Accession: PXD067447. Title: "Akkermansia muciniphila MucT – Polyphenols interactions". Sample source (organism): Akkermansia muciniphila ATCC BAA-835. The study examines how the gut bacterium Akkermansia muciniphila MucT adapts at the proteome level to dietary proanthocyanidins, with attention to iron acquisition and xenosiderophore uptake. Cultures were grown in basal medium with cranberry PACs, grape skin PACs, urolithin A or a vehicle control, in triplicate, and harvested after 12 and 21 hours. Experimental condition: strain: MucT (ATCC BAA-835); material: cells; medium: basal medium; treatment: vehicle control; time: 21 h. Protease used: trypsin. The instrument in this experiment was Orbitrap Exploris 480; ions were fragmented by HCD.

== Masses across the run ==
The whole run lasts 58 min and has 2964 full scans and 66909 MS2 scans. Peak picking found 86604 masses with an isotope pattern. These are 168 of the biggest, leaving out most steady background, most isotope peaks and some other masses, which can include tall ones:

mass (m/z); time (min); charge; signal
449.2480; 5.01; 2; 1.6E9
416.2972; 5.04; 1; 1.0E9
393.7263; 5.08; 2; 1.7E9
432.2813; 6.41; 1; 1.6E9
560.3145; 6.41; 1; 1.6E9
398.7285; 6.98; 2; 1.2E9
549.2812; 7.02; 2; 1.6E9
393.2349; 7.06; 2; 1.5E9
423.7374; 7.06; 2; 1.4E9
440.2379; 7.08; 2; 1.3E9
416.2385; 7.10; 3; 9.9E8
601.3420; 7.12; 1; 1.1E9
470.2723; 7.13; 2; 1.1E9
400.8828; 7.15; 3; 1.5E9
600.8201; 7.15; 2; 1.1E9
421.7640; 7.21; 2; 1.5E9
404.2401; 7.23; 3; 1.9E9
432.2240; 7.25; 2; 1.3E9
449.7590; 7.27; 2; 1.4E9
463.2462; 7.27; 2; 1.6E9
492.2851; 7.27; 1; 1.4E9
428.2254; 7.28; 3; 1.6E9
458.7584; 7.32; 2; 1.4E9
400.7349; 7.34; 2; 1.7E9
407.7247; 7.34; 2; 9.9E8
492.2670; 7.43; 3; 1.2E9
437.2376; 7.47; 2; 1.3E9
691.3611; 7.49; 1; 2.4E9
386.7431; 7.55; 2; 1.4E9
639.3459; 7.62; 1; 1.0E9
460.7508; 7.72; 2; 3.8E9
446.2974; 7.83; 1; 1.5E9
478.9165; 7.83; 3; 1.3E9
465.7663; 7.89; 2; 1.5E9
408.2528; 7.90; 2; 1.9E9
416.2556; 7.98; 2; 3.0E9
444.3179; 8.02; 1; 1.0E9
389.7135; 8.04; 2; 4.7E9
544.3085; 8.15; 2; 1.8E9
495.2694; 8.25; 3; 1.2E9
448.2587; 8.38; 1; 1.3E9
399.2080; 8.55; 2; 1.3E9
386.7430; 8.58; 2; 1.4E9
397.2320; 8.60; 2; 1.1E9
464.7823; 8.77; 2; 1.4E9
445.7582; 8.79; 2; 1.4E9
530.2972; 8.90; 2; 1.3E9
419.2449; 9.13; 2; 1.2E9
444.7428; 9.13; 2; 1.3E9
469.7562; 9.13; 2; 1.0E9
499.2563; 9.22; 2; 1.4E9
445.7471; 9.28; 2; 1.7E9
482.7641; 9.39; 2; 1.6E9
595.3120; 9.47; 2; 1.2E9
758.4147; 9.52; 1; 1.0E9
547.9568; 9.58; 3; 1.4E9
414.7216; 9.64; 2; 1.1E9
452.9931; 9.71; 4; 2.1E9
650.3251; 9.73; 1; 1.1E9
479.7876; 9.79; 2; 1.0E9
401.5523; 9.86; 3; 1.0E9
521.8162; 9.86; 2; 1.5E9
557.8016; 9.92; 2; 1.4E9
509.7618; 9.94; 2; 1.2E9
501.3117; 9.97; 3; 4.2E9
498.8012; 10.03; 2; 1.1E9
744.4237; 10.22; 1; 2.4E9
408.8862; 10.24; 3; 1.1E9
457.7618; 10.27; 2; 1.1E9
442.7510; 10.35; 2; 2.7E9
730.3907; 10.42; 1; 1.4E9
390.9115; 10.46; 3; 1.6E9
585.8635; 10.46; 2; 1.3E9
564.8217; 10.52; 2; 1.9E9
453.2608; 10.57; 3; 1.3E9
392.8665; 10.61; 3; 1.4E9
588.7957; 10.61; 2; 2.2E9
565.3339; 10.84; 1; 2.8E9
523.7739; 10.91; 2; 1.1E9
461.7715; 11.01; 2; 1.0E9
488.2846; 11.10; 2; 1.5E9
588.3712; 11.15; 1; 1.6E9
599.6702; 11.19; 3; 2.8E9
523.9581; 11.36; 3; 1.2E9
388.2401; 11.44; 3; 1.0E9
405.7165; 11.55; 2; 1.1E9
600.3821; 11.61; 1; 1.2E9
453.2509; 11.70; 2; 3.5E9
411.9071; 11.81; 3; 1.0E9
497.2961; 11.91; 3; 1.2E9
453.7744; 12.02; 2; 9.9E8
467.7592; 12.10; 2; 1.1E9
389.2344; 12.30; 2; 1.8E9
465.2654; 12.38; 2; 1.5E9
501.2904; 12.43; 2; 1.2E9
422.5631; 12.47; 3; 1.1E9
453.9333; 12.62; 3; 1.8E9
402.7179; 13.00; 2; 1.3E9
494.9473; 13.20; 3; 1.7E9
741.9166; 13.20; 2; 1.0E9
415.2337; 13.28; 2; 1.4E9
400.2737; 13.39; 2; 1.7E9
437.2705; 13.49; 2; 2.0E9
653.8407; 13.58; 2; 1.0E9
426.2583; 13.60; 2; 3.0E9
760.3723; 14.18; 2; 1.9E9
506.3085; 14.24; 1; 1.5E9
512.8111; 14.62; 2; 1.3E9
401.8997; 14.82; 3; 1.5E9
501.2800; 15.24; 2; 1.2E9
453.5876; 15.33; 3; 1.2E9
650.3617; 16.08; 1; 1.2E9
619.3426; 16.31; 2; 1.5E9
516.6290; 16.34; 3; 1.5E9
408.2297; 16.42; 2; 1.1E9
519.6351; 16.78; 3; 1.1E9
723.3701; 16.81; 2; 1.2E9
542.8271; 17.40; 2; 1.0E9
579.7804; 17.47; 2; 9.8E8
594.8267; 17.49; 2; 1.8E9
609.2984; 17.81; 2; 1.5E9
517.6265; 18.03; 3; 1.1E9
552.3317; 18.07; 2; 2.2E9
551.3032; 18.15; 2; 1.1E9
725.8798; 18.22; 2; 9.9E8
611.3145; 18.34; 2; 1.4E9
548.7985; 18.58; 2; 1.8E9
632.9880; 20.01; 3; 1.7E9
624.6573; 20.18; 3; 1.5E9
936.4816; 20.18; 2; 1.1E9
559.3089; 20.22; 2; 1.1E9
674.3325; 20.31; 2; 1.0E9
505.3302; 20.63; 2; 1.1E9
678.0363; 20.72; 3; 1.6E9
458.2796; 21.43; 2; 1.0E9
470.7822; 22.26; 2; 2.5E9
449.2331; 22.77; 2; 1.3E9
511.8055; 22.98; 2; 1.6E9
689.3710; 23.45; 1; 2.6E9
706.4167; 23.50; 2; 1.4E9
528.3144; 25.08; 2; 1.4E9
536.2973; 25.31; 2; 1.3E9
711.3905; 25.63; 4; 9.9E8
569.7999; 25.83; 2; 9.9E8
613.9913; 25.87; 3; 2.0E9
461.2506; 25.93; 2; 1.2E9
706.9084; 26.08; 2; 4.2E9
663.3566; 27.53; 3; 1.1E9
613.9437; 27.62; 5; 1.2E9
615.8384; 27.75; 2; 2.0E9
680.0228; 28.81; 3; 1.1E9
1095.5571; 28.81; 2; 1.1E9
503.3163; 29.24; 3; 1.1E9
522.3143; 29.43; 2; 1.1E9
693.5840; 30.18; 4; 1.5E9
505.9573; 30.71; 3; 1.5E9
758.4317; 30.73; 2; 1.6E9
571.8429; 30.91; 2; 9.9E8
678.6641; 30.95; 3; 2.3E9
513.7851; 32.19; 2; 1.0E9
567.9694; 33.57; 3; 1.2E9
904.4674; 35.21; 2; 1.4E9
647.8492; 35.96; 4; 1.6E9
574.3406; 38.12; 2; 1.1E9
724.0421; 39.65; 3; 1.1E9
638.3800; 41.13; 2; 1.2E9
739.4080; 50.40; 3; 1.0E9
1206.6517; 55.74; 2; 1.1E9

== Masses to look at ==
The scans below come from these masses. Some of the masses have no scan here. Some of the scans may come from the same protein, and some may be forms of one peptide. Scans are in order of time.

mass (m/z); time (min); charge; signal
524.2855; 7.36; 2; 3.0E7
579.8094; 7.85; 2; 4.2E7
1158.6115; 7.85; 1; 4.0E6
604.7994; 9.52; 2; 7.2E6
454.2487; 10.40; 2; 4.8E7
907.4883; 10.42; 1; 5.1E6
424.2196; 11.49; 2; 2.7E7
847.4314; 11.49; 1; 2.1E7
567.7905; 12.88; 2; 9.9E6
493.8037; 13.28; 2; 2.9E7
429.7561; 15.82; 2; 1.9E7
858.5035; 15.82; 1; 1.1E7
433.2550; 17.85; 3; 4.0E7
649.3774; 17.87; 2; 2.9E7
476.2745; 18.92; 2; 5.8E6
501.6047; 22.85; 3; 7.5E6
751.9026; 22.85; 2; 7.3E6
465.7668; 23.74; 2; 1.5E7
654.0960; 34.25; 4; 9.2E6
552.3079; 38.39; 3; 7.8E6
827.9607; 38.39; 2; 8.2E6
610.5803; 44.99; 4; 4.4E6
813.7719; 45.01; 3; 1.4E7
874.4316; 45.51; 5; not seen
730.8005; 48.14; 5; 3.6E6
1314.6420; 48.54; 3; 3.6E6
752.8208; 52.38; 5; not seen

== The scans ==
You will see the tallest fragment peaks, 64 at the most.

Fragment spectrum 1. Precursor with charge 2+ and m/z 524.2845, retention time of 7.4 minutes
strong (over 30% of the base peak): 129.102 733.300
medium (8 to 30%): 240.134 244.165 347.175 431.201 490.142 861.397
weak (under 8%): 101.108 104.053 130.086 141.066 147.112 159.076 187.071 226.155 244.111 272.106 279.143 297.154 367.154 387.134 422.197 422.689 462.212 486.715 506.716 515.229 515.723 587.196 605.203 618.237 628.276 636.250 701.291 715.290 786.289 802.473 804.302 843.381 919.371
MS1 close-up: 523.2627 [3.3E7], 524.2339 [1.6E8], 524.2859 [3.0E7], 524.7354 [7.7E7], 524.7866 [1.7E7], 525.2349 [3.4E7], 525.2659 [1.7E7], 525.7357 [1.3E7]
Fragment assignments: y1 +K 147.112 | y7 802.473 | y1-18 129.102 | y1-17 130.086 | K immonium 101.108 | M immonium 104.053
Suggested sequence: MNKQQLASK
Reliability: 90%
Protein: site-specific DNA-methyltransferase (adenine-specific) (Amuc_1915, B2UNL2)

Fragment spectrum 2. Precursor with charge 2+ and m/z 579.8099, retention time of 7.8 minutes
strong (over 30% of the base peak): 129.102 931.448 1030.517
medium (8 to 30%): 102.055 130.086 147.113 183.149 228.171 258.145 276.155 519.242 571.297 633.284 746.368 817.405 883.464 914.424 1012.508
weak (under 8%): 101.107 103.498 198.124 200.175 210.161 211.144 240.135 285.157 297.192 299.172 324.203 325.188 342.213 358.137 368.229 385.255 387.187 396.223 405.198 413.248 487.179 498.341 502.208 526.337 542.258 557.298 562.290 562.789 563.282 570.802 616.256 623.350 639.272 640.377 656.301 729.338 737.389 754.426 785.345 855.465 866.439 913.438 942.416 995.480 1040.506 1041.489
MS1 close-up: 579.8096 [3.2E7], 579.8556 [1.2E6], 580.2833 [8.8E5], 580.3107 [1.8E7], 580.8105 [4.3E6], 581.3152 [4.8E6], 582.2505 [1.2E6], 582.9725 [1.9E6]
Fragment assignments: y1 +K 147.113 | y2 +E 276.155 | y3 +E 405.198 | y4 +N 519.242 | y5 +N 633.284 | y6 +L 746.368 | y7 +A 817.405 | y8 +N 931.448 | y9 +V 1030.517 | b2 +KV 228.171 | b3 +N 342.213 | b4 +A 413.248 | b5 +L 526.337 | b6 +N 640.377 | b7 +N 754.426 | b8 +E 883.464 | b9 +E 1012.508 | y1-18 129.102 | y1-17 130.086 | y2-18 258.145 | y3-18 387.187 | y5-17 616.256 | y6-17 729.338 | y8-18 913.438 | y8-17 914.424 | b2-18 210.161 | b2-17 211.144 | b3-18 324.203 | b3-17 325.188 | b4-17 396.223 | b6-17 623.350 | b7-17 737.389 | b8-17 866.439 | b9-17 995.480 | a1 101.107 | a2 200.175 | a4 385.255 | a5 498.341 | a8 855.465 | prec-18^2 570.802 | prec-17^2 571.297 | internal-VNA 285.157 | internal-NAL 299.172 | internal-NNE 358.137 | internal-NNEE 487.179 | E immonium 102.055
Suggested sequence: KVNALNNEEK
Reliability: 99%
Protein: site-specific DNA-methyltransferase (adenine-specific) (Amuc_1915, B2UNL2)

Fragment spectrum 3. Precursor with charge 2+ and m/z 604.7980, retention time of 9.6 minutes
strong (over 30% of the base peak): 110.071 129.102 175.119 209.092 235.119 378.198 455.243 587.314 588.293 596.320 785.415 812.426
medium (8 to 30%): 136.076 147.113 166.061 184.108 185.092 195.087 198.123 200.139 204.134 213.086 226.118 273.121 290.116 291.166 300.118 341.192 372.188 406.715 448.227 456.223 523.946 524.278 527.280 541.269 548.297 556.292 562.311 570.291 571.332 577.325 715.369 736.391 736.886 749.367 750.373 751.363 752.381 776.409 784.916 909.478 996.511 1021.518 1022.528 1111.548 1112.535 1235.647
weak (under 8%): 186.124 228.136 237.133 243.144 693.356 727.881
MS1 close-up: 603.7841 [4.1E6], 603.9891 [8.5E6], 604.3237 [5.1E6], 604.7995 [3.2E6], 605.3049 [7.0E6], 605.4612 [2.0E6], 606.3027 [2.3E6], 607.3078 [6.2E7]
Fragment assignments: y1 +R 175.119 | y7 715.369 | y8 +P 812.426 | y8^2 406.715 | y9 +P 909.478 | y9^2 455.243 | y10 +S 996.511 | b2 +PD 213.086 | b3 +S 300.118 | a2 185.092
Suggested sequence: PDSPPSTSPAPR
Reliability: 99%
Protein: O-antigen ligase-related domain-containing protein (Amuc_0088, B2ULE4)

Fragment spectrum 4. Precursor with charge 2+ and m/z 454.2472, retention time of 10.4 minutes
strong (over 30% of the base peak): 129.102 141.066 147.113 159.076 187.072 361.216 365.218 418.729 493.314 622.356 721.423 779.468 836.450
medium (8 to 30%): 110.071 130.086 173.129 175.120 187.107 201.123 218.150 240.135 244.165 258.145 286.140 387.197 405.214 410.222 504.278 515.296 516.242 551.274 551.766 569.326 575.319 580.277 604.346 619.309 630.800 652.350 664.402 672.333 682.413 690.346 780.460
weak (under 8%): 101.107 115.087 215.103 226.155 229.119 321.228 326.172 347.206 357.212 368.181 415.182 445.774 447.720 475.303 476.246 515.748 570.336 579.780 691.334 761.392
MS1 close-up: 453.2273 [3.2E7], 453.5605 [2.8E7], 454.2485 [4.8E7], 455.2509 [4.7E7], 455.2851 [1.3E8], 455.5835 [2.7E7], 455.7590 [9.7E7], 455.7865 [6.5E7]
Fragment assignments: y1 +K 147.113 | y2 +A 218.150 | y3 +F 365.218 | y4 +K 493.314 | y5 +E 622.356 | y6 +V 721.423 | y6^2 361.216 | y7 +D 836.450 | y7^2 418.729 | b2 +AD 187.072 | b3 +V 286.140 | b4 +E 415.182 | b6 +KF 690.346 | y1-18 129.102 | y1-17 130.086 | y2-17 201.123 | y3-18 347.206 | y4-18 475.303 | y5-18 604.346 | b6-18 672.333 | a2 159.076 | a3 258.145 | internal-DV-28 187.107 | internal-DV 215.103 | internal-VE 229.119 | internal-VEK 357.212 | internal-EKF 405.214 | internal-VEKF 504.278 | K immonium 101.107
Suggested sequence: ADVEKFAK
Reliability: 99%
Protein: site-specific DNA-methyltransferase (adenine-specific) (Amuc_1915, B2UNL2)
Apparently also in the isolation window: KPLPVEPK [z=2] - b2 226.155 | y2 244.165 | y5 569.326 | b6 664.402 | y6 682.413 | y7 779.468

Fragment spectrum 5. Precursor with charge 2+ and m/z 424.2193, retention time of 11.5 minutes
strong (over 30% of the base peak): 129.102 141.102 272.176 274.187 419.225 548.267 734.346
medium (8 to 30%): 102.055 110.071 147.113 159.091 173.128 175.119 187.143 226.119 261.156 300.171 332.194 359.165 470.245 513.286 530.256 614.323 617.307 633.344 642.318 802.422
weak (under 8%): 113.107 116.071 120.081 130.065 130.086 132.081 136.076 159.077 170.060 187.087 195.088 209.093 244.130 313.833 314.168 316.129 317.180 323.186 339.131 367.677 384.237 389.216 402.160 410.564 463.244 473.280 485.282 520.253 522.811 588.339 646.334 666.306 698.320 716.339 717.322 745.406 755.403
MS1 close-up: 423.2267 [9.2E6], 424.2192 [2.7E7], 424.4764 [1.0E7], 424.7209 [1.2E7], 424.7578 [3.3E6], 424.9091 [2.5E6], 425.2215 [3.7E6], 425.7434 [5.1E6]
Fragment assignments: y1 +K 147.113 | y2 +N 261.156 | y3 +A 332.194 | y4 +S 419.225 | y5 +E 548.267 | y6 +W 734.346 | y6^2 367.677 | b2 +IW 300.171 | y1-18 129.102 | y1-17 130.086 | y2-17 244.130 | y5-18 530.256 | y6-18 716.339 | y6-17 717.322 | y6-17^2 359.165 | a2 272.176 | internal-SA 159.077 | internal-WE 316.129 | internal-ESAN 402.160 | E immonium 102.055 | W immonium 159.091
Suggested sequence: IWESANK
Reliability: 99%
Protein: site-specific DNA-methyltransferase (adenine-specific) (Amuc_1915, B2UNL2)
Apparently also in the isolation window: RLNEEIHGKPMDVR [z=4] - y1 175.119 | y2 274.187 | b3 384.237 | y3 389.216 | y4 520.253 | y5 617.307 | b5 642.318 | y6 745.406 | b6 755.403 | y7 802.422

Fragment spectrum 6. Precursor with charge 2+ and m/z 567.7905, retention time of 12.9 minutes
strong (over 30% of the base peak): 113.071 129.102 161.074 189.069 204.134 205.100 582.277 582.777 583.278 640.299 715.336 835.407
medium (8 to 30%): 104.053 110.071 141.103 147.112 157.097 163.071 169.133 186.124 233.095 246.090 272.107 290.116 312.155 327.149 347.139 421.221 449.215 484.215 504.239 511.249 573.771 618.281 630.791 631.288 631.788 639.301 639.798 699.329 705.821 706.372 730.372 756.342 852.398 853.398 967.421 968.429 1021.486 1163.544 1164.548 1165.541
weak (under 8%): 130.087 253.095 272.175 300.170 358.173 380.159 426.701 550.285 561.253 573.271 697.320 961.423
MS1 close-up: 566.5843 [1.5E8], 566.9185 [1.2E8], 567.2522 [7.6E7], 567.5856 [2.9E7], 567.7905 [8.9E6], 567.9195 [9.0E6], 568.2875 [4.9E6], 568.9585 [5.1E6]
Relative to scan 5, the neutral mass is about 287.14 Da heavier. The peaks in common include scan 5's b2. Moved by the same mass, divided by the ion's charge: scan 5's y4 to 706.372 (y6 here), y5 to 835.407 (y7 here), y6 to 1021.486 (y8 here), y6^2 to 511.249 (y8^2 here).
Fragment assignments: y6 706.372 | y7 +E 835.407 | y8 +W 1021.486 | y8^2 511.249 | b2 +IW 300.170 | a2 272.175 | M immonium 104.053
Suggested sequence: IWESANKMR
Reliability: 90%
Protein: site-specific DNA-methyltransferase (adenine-specific) (Amuc_1915, B2UNL2)
Apparently also in the isolation window: GMTMNPVDHPNGGGEGK [z=3] - y1 147.112 | b2 189.069 | y2 204.134 | b3 290.116 | y6 504.239 | y7 618.281 | y8 715.336 | y9 852.398 | y10 967.421 | y12 1163.544

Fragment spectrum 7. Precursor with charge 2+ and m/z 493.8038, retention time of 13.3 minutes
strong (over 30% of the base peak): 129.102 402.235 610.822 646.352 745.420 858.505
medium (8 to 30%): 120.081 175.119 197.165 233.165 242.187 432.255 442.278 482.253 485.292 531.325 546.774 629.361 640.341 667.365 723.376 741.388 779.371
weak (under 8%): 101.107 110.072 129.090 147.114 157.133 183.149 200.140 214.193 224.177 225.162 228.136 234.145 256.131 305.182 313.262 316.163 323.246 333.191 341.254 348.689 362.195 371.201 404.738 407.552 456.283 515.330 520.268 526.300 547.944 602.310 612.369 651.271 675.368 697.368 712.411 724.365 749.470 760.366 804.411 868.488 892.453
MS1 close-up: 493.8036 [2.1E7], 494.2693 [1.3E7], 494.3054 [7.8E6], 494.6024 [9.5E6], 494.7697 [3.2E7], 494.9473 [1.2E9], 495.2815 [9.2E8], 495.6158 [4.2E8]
Fragment assignments: y1 +R 175.119 | y3 +SA 333.191 | y4 +V 432.255 | y5 +V 531.325 | y6 +D 646.352 | y7 +V 745.420 | y8 +I 858.505 | b2 +KI 242.187 | b3 +V 341.254 | b4 +D 456.283 | y3-17 316.163 | b2-18 224.177 | b2-17 225.162 | b3-18 323.246 | a1 101.107 | a2 214.193 | a3 313.262 | prec-17^2 485.292
Suggested sequence: KIVDVVSAR
Reliability: 99%
Protein: site-specific DNA-methyltransferase (adenine-specific) (Amuc_1915, B2UNL2)

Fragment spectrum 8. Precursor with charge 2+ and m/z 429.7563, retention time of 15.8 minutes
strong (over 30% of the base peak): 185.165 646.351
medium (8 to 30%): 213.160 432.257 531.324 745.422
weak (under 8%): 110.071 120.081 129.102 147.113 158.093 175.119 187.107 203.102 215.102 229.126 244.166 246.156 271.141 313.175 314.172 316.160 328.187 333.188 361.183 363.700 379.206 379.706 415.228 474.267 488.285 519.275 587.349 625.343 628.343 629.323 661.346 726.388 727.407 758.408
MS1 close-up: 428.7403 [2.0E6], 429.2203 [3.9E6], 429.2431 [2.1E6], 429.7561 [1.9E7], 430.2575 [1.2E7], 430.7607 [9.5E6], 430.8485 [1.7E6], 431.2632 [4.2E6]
Relative to scan 7, the neutral mass is about 128.10 Da lighter. Shared peaks include that scan's y1, y3, y4, y5, y6 and y7. Shifted by that mass: that scan's b3 to 213.160 (b2 here), b4 to 328.187 (b3 here).
Fragment assignments: y1 +R 175.119 | y2 +A 246.156 | y3 +S 333.188 | y4 +V 432.257 | y5 +V 531.324 | y6 +D 646.351 | y7 +V 745.422 | b2 +IV 213.160 | b3 +D 328.187 | y1-17 158.093 | y2-17 229.126 | y3-17 316.160 | y4-17 415.228 | y6-18 628.343 | y6-17 629.323 | y7-18 727.407 | a2 185.165 | internal-VS 187.107 | internal-VD 215.102 | internal-VDV 314.172
Suggested sequence: IVDVVSAR
Reliability: 99%
Protein: site-specific DNA-methyltransferase (adenine-specific) (Amuc_1915, B2UNL2)
Apparently also in the isolation window: VGNLIGER [z=2] - b3 271.141 | y3 361.183 | y4 474.267 | y5 587.349

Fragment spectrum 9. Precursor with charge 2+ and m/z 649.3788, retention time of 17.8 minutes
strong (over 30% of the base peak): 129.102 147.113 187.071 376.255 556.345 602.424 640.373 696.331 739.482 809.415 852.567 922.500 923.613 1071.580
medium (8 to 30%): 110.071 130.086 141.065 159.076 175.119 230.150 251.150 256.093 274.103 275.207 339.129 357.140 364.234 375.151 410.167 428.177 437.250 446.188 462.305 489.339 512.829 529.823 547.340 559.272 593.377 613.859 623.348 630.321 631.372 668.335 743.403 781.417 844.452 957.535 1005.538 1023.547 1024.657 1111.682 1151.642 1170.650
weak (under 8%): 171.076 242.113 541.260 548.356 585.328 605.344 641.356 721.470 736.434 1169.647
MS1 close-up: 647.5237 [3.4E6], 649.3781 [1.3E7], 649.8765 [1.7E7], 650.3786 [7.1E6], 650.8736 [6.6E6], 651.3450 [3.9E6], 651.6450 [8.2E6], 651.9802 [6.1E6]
Fragment assignments: y1 +K 147.113 | y2 +K 275.207 | y3 +T 376.255 | y4 +L 489.339 | y5 +L 602.424 | y6 +H 739.482 | y7 +L 852.567 | y8^2 +A 462.305 | y9 +T 1024.657 | y9^2 512.829 | y10 +S 1111.682 | y10^2 556.345 | y11^2 +D 613.859 | b2 +AD 187.071 | b3 +S 274.103 | b4 +T 375.151 | b5 +A 446.188 | b6 +L 559.272 | b7 +H 696.331 | b8 +L 809.415 | b9 +L 922.500 | b10 +T 1023.547 | b11 +K 1151.642 | y1-18 129.102 | y1-17 130.086 | y6-18 721.470 | y10-18^2 547.340 | y11-17^2 605.344 | b3-18 256.093 | b4-18 357.140 | b5-18 428.177 | b6-18 541.260 | b10-18 1005.538 | a2 159.076 | a7 668.335 | a8 781.417 | prec-18^2 640.373 | internal-TK 230.150 | internal-LH 251.150 | internal-LHL 364.234 | H immonium 110.071
Suggested sequence: ADSTALHLLTKK
Reliability: 99%
Protein: site-specific DNA-methyltransferase (adenine-specific) (Amuc_1915, B2UNL2)

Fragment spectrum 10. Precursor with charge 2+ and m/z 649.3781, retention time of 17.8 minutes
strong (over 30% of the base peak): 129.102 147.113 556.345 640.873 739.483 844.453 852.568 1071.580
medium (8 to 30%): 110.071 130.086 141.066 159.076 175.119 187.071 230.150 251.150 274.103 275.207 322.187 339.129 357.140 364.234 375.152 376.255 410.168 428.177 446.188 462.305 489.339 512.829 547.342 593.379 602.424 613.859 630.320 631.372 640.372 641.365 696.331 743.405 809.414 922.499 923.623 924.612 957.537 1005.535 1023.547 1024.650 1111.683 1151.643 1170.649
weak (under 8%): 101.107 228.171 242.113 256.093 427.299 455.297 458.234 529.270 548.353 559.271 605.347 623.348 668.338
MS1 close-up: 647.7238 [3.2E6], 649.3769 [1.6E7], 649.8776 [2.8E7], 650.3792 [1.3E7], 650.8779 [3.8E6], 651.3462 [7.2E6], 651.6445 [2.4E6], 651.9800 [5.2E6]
Same precursor as scan 9 and at about the same time. Shared peaks include scan 9's y6, y7, y8^2, y9, y9^2, y10, y10^2 and y11^2.
Fragment assignments: y1 +K 147.113 | y2 +K 275.207 | y3 +T 376.255 | y4 +L 489.339 | y5 +L 602.424 | y6 +H 739.483 | y7 +L 852.568 | y8^2 +A 462.305 | y9 +T 1024.650 | y9^2 512.829 | y10 +S 1111.683 | y10^2 556.345 | y11^2 +D 613.859 | b2 +AD 187.071 | b3 +S 274.103 | b4 +T 375.152 | b5 +A 446.188 | b6 +L 559.271 | b7 +H 696.331 | b8 +L 809.414 | b9 +L 922.499 | b10 +T 1023.547 | b11 +K 1151.643 | y1-18 129.102 | y1-17 130.086 | y10-18^2 547.342 | y11-17^2 605.347 | b3-18 256.093 | b4-18 357.140 | b5-18 428.177 | b10-18 1005.535 | a2 159.076 | a7 668.338 | prec-18^2 640.372 | internal-TK 230.150 | internal-LH 251.150 | internal-ALH 322.187 | internal-LHL 364.234 | K immonium 101.107 | H immonium 110.071 | prec-18^2 M+1 640.873
Suggested sequence: ADSTALHLLTKK
Reliability: 99%
Protein: site-specific DNA-methyltransferase (adenine-specific) (Amuc_1915, B2UNL2)

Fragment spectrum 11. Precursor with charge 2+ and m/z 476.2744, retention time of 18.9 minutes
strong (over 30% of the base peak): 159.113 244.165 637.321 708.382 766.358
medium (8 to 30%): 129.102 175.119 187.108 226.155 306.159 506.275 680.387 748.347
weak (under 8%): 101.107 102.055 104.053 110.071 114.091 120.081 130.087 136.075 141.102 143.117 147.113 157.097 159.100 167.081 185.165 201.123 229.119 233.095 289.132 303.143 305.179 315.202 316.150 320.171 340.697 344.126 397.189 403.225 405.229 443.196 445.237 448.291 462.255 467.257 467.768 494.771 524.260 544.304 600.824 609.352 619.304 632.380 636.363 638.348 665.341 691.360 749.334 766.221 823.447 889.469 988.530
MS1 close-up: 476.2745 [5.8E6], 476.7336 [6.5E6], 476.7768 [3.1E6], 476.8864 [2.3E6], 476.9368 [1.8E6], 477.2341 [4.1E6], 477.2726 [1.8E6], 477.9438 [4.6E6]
Fragment assignments: y1 +K 147.113 | y2 +P 244.165 | y3 +A 315.202 | y6 +FGL 632.380 | b2 +YR 320.171 | b4 +FG 524.260 | b6 +LA 708.382 | b7^2 +P 403.225 | y1-18 129.102 | y1-17 130.087 | y2-18 226.155 | b2-17 303.143 | b6-17 691.360 | a6 680.387 | K immonium 101.107 | F immonium 120.081 | Y immonium 136.075
Suggested sequence: YRFGLAPK
Reliability: 99%
Protein: site-specific DNA-methyltransferase (adenine-specific) (Amuc_1915, B2UNL2)
Apparently also in the isolation window: SVEMTVMR [z=2] - y1 175.119 | b2 187.108 | y2 306.159 | b3 316.150 | y3 405.229 | y4 506.275 | y6 766.358

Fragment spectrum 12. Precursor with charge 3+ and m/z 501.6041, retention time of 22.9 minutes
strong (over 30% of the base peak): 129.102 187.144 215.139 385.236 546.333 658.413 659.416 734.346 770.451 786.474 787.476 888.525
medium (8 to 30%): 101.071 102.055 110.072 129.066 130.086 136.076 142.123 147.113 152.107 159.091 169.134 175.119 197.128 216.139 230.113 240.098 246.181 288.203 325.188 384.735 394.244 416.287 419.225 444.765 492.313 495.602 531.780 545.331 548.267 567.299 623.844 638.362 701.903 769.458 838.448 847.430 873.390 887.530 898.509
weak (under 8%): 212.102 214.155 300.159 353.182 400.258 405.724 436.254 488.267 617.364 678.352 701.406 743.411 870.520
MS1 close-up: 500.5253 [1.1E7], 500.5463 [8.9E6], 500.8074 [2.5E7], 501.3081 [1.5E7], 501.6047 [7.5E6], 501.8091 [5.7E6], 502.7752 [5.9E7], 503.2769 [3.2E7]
Compared with scan 5, the neutral mass is about 655.37 Da heavier. Shared peaks include that scan's y1, y4, y5 and y6.
Fragment assignments: y1 +K 147.113 | y4 +SAN 419.225 | y5 +E 548.267 | y6 +W 734.346 | y7 +I 847.430 | y8^2 +K 488.267 | y9^2 +S 531.780 | y10^2 +A 567.299 | y11^2 +L 623.844 | b7 769.458 | b7^2 385.236 | y1-18 129.102 | y1-17 130.086 | b2-17 240.098 | b3-17 353.182 | b6-18 638.362 | a1 101.071 | prec-18^3 495.602 | internal-LASK 400.258 | E immonium 102.055 | W immonium 159.091
Suggested sequence: QQLASKIWESANK
Reliability: 99%
Protein: site-specific DNA-methyltransferase (adenine-specific) (Amuc_1915, B2UNL2)
Apparently also in the isolation window: LTQIEGIVK [z=2] - b2 215.139 | y2 246.181 | y4 416.287 | y5 545.331 | y6 658.413 | y7 786.474

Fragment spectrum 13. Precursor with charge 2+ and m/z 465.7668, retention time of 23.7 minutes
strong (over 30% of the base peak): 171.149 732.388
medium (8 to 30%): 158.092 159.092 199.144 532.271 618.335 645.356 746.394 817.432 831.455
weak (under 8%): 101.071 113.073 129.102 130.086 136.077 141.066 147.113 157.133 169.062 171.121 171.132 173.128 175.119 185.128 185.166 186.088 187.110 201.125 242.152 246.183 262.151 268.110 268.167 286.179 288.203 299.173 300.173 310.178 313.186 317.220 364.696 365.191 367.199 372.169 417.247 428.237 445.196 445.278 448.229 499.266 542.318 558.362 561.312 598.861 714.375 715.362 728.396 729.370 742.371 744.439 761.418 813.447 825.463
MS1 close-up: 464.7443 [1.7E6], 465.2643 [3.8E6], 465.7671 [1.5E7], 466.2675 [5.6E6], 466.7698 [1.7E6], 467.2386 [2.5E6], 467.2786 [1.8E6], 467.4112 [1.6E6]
Fragment assignments: y1 +R 175.119 | y2 +I 288.203 | y3 +E 417.247 | y4 +D 532.271 | y5 +L 645.356 | y6 +S 732.388 | y7 +V 831.455 | b2 +VV 199.144 | b3 +S 286.179 | y1-17 158.092 | y6-18 714.375 | y6-17 715.362 | y7-18 813.447 | b3-18 268.167 | a2 171.149
Suggested sequence: VVSLDEIR
Reliability: 99%
Protein: site-specific DNA-methyltransferase (adenine-specific) (Amuc_1915, B2UNL2)
Apparently also in the isolation window: LAQGLWSR [z=2] - b2 185.128 | y2 262.151 | b3 313.186 | y3 448.229 | y4 561.312 | y5 618.335 | y6 746.394 | y7 817.432

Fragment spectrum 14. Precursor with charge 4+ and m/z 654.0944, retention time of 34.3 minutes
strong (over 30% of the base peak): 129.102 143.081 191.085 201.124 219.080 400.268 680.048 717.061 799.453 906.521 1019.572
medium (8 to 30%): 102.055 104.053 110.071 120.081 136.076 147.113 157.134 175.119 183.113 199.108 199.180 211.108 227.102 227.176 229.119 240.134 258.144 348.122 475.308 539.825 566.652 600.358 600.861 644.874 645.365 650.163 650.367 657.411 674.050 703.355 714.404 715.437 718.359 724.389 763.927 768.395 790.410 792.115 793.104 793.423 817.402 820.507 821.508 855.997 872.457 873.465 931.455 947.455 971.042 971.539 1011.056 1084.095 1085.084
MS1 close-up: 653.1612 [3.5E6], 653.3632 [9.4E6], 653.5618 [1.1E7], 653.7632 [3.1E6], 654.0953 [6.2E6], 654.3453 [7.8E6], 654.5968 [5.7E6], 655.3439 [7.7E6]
Compared with scan 2, this peptide measures about 1454.74 Da heavier. Shared peaks include that scan's y1, y7 and y8.
Fragment assignments: y1 +K 147.113 | y7 817.402 | y8 +N 931.455 | y12^2 714.404 | y14^2 +AV 799.453 | y15^2 +L 855.997 | y16^2 +T 906.521 | y17^2 +E 971.042 | y18^2 +P 1019.572 | y18^3 680.048 | y19^2 +E 1084.095 | b2 +SM 219.080 | b3 +E 348.122 | y1-18 129.102 | y2-18 258.144 | y18-17^2 1011.056 | a2 191.085 | E immonium 102.055 | M immonium 104.053 | y17^2 M+1 971.539
Suggested sequence: SMEVEPETLAVLRKVNALNNEEK
Reliability: 99%
Protein: site-specific DNA-methyltransferase (adenine-specific) (Amuc_1915, B2UNL2)

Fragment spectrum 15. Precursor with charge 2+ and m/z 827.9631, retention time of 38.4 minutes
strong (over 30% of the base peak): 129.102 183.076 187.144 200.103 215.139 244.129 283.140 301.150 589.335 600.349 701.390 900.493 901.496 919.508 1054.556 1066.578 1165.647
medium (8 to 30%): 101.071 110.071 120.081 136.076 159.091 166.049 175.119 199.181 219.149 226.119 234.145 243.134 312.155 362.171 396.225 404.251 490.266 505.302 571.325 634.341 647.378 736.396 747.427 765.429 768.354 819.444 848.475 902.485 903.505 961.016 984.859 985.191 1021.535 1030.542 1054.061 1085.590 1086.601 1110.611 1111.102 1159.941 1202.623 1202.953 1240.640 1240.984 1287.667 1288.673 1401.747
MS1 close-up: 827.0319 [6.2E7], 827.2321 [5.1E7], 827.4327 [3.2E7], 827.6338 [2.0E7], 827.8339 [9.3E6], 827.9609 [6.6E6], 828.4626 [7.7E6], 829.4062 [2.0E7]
Fragment assignments: y2 +SK 234.145 | y4 +GL 404.251 | y5 +T 505.302 | y6 +E 634.341 | y7 +L 747.427 | y8 +T 848.475 | y9 +A 919.508 | y10 +F 1066.578 | y11 +V 1165.647 | y12^2 +K 647.378 | b3 +VFD 362.171 | b4 +K 490.266 | b5 +V 589.335 | b6 +F 736.396 | y1-18 129.102 | y9-18 901.496 | y9-17 902.485 | b5-18 571.325 | a2 219.149 | prec-17^2 819.444 | F immonium 120.081
Suggested sequence: VFDKVFATLETGLSK
Reliability: 90%
Protein: site-specific DNA-methyltransferase (adenine-specific) (Amuc_1915, B2UNL2)

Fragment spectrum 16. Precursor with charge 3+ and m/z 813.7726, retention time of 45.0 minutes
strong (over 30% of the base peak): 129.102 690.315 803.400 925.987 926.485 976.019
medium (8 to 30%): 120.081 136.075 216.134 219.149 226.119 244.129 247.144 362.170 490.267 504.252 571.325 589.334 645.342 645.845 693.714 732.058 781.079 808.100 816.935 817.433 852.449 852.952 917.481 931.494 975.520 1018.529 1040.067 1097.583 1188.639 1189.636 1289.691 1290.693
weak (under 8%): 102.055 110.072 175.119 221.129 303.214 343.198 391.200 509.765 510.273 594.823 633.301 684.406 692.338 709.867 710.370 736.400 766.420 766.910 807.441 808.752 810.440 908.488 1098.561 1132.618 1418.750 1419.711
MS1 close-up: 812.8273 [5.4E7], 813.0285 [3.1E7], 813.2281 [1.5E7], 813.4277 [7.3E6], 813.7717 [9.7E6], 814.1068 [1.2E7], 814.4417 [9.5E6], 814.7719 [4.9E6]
Compared with scan 15, the neutral mass is about 784.38 Da heavier. The peaks in common include scan 15's b3, b4, b5 and b6. Moved by the same mass: scan 15's y2 to 1018.529 (y10 here), y4 to 1188.639 (y12 here), y5 to 1289.691 (y13 here), y6 to 1418.750 (y14 here).
Fragment assignments: y1 +R 175.119 | y5 504.252 | y6 +E 633.301 | y7 +G 690.315 | y8 +L 803.400 | y9 +K 931.494 | y10 +S 1018.529 | y10^2 509.765 | y12 +GL 1188.639 | y12^2 594.823 | y13 +T 1289.691 | y13^2 645.342 | y14 +E 1418.750 | y14^2 709.867 | y15^2 +L 766.420 | y16^2 +T 816.935 | y17^2 +A 852.449 | y18^2 +F 925.987 | y19^2 +V 975.520 | b2 +VF 247.144 | b3 +D 362.170 | b4 +K 490.267 | b5 +V 589.334 | b6 +F 736.400 | b7 +A 807.441 | b8 +T 908.488 | b21^2 1097.583 | y18-17^2 917.481 | b5-18 571.325 | b10-18 1132.618 | b12-18 1290.693 | b12-18^2 645.845 | b15-17^2 810.440 | a2 219.149 | prec-17^3 808.100 | internal-SK 216.134 | internal-DK 244.129 | internal-DKV 343.198 | internal-FDK 391.200 | E immonium 102.055 | F immonium 120.081 | y14^2 M+1 710.370 | y17^2 M+1 852.952 | y12 M+1 1189.636
Suggested sequence: VFDKVFATLETGLSKLGENSGAR
Reliability: 99%
Protein: site-specific DNA-methyltransferase (adenine-specific) (Amuc_1915, B2UNL2)

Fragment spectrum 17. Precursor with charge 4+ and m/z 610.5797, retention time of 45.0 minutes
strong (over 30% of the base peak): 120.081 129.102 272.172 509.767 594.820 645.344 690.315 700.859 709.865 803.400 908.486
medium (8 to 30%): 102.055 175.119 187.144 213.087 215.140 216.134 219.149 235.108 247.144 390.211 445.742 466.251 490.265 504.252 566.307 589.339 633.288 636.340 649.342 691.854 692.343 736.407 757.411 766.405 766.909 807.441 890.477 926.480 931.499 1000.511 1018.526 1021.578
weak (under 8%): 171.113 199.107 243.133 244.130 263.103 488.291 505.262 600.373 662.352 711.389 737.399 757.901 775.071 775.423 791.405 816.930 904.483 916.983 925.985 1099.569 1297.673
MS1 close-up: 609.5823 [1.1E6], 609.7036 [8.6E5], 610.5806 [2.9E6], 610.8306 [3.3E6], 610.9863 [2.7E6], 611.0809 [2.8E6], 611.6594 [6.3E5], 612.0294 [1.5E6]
The same neutral mass as scan 16, in a different charge state and at about the same time. Recurring here: that scan's y10, y10^2, y12^2, y13^2, y14^2, y15^2, y16^2 and y18^2.
Fragment assignments: y1 +R 175.119 | y4 +SGA 390.211 | y5 +N 504.252 | y6 +E 633.288 | y7 +G 690.315 | y8 +L 803.400 | y9 +K 931.499 | y9^2 466.251 | y10 +S 1018.526 | y10^2 509.767 | y11^2 +L 566.307 | y12^2 +G 594.820 | y13^2 +T 645.344 | y14^2 +E 709.865 | y15^2 +L 766.405 | y16^2 +T 816.930 | y18^2 +FA 925.985 | b2 +VF 247.144 | b4 +DK 490.265 | b5 +V 589.339 | b6 +F 736.407 | b7 +A 807.441 | b8 +T 908.486 | b9 +L 1021.578 | b13^2 711.389 | y10-18 1000.511 | y13-18^2 636.340 | y14-18^2 700.859 | y18-18^2 916.983 | b8-18 890.477 | b8-18^2 445.742 | a2 219.149 | internal-GL 171.113 | internal-TL-28 187.144 | internal-TL 215.140 | internal-SK 216.134 | internal-FD-28 235.108 | internal-LE 243.133 | internal-DK 244.130 | internal-FD 263.103 | E immonium 102.055 | F immonium 120.081 | y15^2 M+1 766.909 | y18^2 M+1 926.480
Suggested sequence: VFDKVFATLETGLSKLGENSGAR
Reliability: 99%
Protein: site-specific DNA-methyltransferase (adenine-specific) (Amuc_1915, B2UNL2)

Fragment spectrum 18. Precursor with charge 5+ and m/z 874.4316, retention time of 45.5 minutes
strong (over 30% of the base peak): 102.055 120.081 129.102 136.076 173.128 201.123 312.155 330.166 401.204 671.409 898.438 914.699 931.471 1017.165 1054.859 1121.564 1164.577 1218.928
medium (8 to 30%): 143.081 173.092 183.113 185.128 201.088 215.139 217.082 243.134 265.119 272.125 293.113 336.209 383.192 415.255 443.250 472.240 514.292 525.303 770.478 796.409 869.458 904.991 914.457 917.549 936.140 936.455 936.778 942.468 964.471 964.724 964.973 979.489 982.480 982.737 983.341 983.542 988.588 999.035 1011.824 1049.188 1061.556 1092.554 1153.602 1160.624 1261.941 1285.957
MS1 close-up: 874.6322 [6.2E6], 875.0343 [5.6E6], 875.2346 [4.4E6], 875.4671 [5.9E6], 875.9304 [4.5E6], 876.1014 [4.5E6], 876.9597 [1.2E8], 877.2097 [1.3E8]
Fragment assignments: y6 671.409 | y6^2 336.209 | y7 +V 770.478 | y8 +F 917.549 | y9 +A 988.588 | y11 +GD 1160.624 | y17^2 931.471 | y24^3 898.438 | y25^3 +L 936.140 | y27^3 +NE 1017.165 | y28^3 +L 1054.859 | y29^3 +L 1092.554 | y30^3 +S 1121.564 | y31^3 +E 1164.577 | y32^3 +Y 1218.928 | y33^3 +E 1261.941 | b2 +LS 201.123 | b3 +E 330.166 | b4 +L 443.250 | b5 +A 514.292 | y1-18 129.102 | b2-18 183.113 | b3-18 312.155 | a2 173.128 | a4 415.255 | internal-AA 143.081 | internal-AE-28 173.092 | internal-LA 185.128 | internal-AE 201.088 | internal-EL-28 215.139 | internal-SE 217.082 | internal-EL 243.134 | internal-EY-28 265.119 | internal-AAE 272.125 | internal-EY 293.113 | internal-SELA 401.204 | internal-PKEVA 525.303 | E immonium 102.055 | F immonium 120.081 | Y immonium 136.076
Suggested sequence: LSELAAEYESLLNELSEEDKDKPFVNDEGDAFVPKEVAK
Reliability: 99%
Protein: site-specific DNA-methyltransferase (adenine-specific) (Amuc_1915, B2UNL2)

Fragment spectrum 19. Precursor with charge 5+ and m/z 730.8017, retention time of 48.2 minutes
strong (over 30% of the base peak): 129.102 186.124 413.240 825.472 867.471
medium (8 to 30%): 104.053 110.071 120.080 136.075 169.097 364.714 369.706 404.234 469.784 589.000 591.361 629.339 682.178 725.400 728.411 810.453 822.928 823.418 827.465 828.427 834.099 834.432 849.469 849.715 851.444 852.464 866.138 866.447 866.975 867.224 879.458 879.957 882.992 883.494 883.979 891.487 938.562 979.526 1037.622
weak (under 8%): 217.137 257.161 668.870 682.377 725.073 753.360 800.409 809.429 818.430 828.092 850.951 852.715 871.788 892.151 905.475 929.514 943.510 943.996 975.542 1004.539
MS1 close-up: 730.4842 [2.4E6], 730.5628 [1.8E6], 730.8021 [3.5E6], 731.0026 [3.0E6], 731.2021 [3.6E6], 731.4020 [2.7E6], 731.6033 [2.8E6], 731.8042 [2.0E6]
Fragment assignments: y5 591.361 | y6 +H 728.411 | y6^2 364.714 | y7 +P 825.472 | y7^2 413.240 | y8 +L 938.562 | y8^2 469.784 | y9 +V 1037.622 | y16^2 882.992 | y16^3 589.000 | b2 +GK 186.124 | b3 +A 257.161 | b7 753.360 | b8 +L 866.447 | b9 +L 979.526 | b15^2 879.458 | b16^2 +K 943.510 | b16^3 629.339 | b21^3 800.409 | b22^3 +T 834.099 | b23^3 +I 871.788 | b2-17 169.097 | b3-18^2 120.080 | M immonium 104.053 | H immonium 110.071 | Y immonium 136.075 | b15^2 M+1 879.957 | y16^2 M+1 883.494
Suggested sequence: GKADYAFLLHDLYHLKPDGIMTIVLPHGVLFR
Reliability: 90%
Protein: site-specific DNA-methyltransferase (adenine-specific) (Amuc_1915, B2UNL2)

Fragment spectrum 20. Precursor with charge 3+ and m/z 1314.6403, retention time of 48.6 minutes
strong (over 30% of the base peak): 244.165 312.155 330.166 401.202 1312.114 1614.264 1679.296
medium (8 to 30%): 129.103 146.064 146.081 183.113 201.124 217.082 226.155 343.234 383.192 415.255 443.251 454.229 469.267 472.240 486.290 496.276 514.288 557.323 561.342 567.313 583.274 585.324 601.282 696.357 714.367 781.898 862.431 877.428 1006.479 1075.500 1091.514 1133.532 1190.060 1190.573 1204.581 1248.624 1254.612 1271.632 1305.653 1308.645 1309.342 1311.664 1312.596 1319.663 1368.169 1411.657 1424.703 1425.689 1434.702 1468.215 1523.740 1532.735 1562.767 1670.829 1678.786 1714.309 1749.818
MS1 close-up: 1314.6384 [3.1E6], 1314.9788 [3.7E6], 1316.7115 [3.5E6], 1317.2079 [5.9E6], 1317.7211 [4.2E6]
Fragment assignments: y2 +PK 244.165 | y3 +V 343.234 | y5 +AF 561.342 | y8 +EGD 862.431 | y10 +ND 1091.514 | y11 +V 1190.573 | y13 +PF 1434.702 | y14^2 +K 781.898 | y20^2 1133.532 | y24^2 1368.169 | y25^2 +L 1424.703 | y26^2 +S 1468.215 | y27^2 +E 1532.735 | y28^2 +Y 1614.264 | y29^2 +E 1678.786 | y30^2 +A 1714.309 | y31^2 +A 1749.818 | y32^3 +L 1204.581 | b2 +LS 201.124 | b3 +E 330.166 | b4 +L 443.251 | b5 +A 514.288 | b6 +A 585.324 | b7 +E 714.367 | b8 +Y 877.428 | b9 +E 1006.479 | b12 +SLL 1319.663 | b14 +NE 1562.767 | b21^2 1190.060 | b25^2 1425.689 | y1-18 129.103 | y2-18 226.155 | y27-18^2 1523.740 | b2-18 183.113 | b3-18 312.155 | b5-18 496.276 | b6-18 567.313 | b7-18 696.357 | b10-18 1075.500 | a4 415.255 | a5 486.290 | internal-SE 217.082 | internal-SELA 401.202 | y29^2 M+1 1679.296
Suggested sequence: LSELAAEYESLLNELSEEDKDKPFVNDEGDAFVPK as its M+1 isotope
Reliability: 99%
Protein: site-specific DNA-methyltransferase (adenine-specific) (Amuc_1915, B2UNL2)

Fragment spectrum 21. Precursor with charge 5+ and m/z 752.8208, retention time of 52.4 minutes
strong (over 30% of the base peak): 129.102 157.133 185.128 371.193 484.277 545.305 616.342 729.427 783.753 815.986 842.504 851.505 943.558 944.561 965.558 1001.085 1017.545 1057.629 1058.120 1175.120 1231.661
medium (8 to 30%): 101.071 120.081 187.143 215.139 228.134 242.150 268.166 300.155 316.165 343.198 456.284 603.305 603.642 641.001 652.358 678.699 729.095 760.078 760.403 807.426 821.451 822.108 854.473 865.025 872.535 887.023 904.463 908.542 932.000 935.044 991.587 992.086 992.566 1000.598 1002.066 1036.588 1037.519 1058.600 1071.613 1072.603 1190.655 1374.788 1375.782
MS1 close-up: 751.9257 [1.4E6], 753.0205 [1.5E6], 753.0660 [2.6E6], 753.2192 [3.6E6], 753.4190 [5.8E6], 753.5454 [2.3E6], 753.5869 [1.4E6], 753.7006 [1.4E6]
Fragment assignments: y5 545.305 | y6 +A 616.342 | y7 +L 729.427 | y8 +L 842.504 | y9 +T 943.558 | y10 +Q 1071.613 | b14^2 807.426 | b16^2 +GH 904.463 | b16^3 603.305 | b17^3 +I 641.001 | b18^2 +I 1017.545 | b18^3 678.699 | b20^3 +PF 760.078 | b21^2 +A 1175.120 | b21^3 783.753 | b22^2 +L 1231.661 | b22^3 821.451 | b23^3 +V 854.473 | b29^3 1072.603 | y19-18^2 1036.588 | internal-ADL 300.155 | internal-PFA 316.165 | internal-QTL 343.198 | internal-LAAD 371.193 | internal-QTLL 456.284 | Q immonium 101.071 | F immonium 120.081 | b16^3 M+1 603.642 | y9 M+1 944.561
Suggested sequence: TKDGKKQEVQDGWIGHIIPFALVQQTLLAADLAR
Reliability: 90%
Protein: site-specific DNA-methyltransferase (adenine-specific) (Amuc_1915, B2UNL2)

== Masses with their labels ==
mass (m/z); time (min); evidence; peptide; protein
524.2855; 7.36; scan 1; MNKQQLASK; site-specific DNA-methyltransferase (adenine-specific) (B2UNL2)
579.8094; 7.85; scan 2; KVNALNNEEK; site-specific DNA-methyltransferase (adenine-specific) (B2UNL2)
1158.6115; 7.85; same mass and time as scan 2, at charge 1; KVNALNNEEK; site-specific DNA-methyltransferase (adenine-specific) (B2UNL2)
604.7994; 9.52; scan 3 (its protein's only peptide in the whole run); PDSPPSTSPAPR; O-antigen ligase-related domain-containing protein (B2ULE4) (rests on one peptide)
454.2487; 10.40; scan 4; ADVEKFAK; site-specific DNA-methyltransferase (adenine-specific) (B2UNL2)
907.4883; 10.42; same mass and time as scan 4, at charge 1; ADVEKFAK; site-specific DNA-methyltransferase (adenine-specific) (B2UNL2)
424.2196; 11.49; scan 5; IWESANK; site-specific DNA-methyltransferase (adenine-specific) (B2UNL2)
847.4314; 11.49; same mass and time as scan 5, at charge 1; IWESANK; site-specific DNA-methyltransferase (adenine-specific) (B2UNL2)
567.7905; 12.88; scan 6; IWESANKMR; site-specific DNA-methyltransferase (adenine-specific) (B2UNL2)
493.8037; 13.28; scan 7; KIVDVVSAR; site-specific DNA-methyltransferase (adenine-specific) (B2UNL2)
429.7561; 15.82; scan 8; IVDVVSAR; site-specific DNA-methyltransferase (adenine-specific) (B2UNL2)
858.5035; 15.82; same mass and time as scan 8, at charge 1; IVDVVSAR; site-specific DNA-methyltransferase (adenine-specific) (B2UNL2)
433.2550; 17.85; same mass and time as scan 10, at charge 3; ADSTALHLLTKK; site-specific DNA-methyltransferase (adenine-specific) (B2UNL2)
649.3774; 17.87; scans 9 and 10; ADSTALHLLTKK; site-specific DNA-methyltransferase (adenine-specific) (B2UNL2)
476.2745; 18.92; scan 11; YRFGLAPK; site-specific DNA-methyltransferase (adenine-specific) (B2UNL2)
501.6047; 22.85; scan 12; QQLASKIWESANK; site-specific DNA-methyltransferase (adenine-specific) (B2UNL2)
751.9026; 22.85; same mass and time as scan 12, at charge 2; QQLASKIWESANK; site-specific DNA-methyltransferase (adenine-specific) (B2UNL2)
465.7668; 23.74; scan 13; VVSLDEIR; site-specific DNA-methyltransferase (adenine-specific) (B2UNL2)
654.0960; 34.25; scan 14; SMEVEPETLAVLRKVNALNNEEK; site-specific DNA-methyltransferase (adenine-specific) (B2UNL2)
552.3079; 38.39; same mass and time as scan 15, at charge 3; VFDKVFATLETGLSK; site-specific DNA-methyltransferase (adenine-specific) (B2UNL2)
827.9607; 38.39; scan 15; VFDKVFATLETGLSK; site-specific DNA-methyltransferase (adenine-specific) (B2UNL2)
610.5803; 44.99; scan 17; VFDKVFATLETGLSKLGENSGAR; site-specific DNA-methyltransferase (adenine-specific) (B2UNL2)
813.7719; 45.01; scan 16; VFDKVFATLETGLSKLGENSGAR; site-specific DNA-methyltransferase (adenine-specific) (B2UNL2)
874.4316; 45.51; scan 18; LSELAAEYESLLNELSEEDKDKPFVNDEGDAFVPKEVAK; site-specific DNA-methyltransferase (adenine-specific) (B2UNL2)
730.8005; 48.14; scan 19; GKADYAFLLHDLYHLKPDGIMTIVLPHGVLFR; site-specific DNA-methyltransferase (adenine-specific) (B2UNL2)
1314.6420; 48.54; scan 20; LSELAAEYESLLNELSEEDKDKPFVNDEGDAFVPK as its M+1 isotope; site-specific DNA-methyltransferase (adenine-specific) (B2UNL2)
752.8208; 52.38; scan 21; TKDGKKQEVQDGWIGHIIPFALVQQTLLAADLAR; site-specific DNA-methyltransferase (adenine-specific) (B2UNL2)

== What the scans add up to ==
- Scans 1, 2, 4, 5, 6, 7, 8, 9, 10, 11, 12, 13, 14, 15, 16, 17, 18, 19, 20 and 21: 18 peptides of site-specific DNA-methyltransferase (adenine-specific) (Amuc_1915, B2UNL2). These scans cover residues 1-18, 118-140, 323-362, 436-460, 633-666, 674-712, 716-738 and 746-757 of its 853 residues.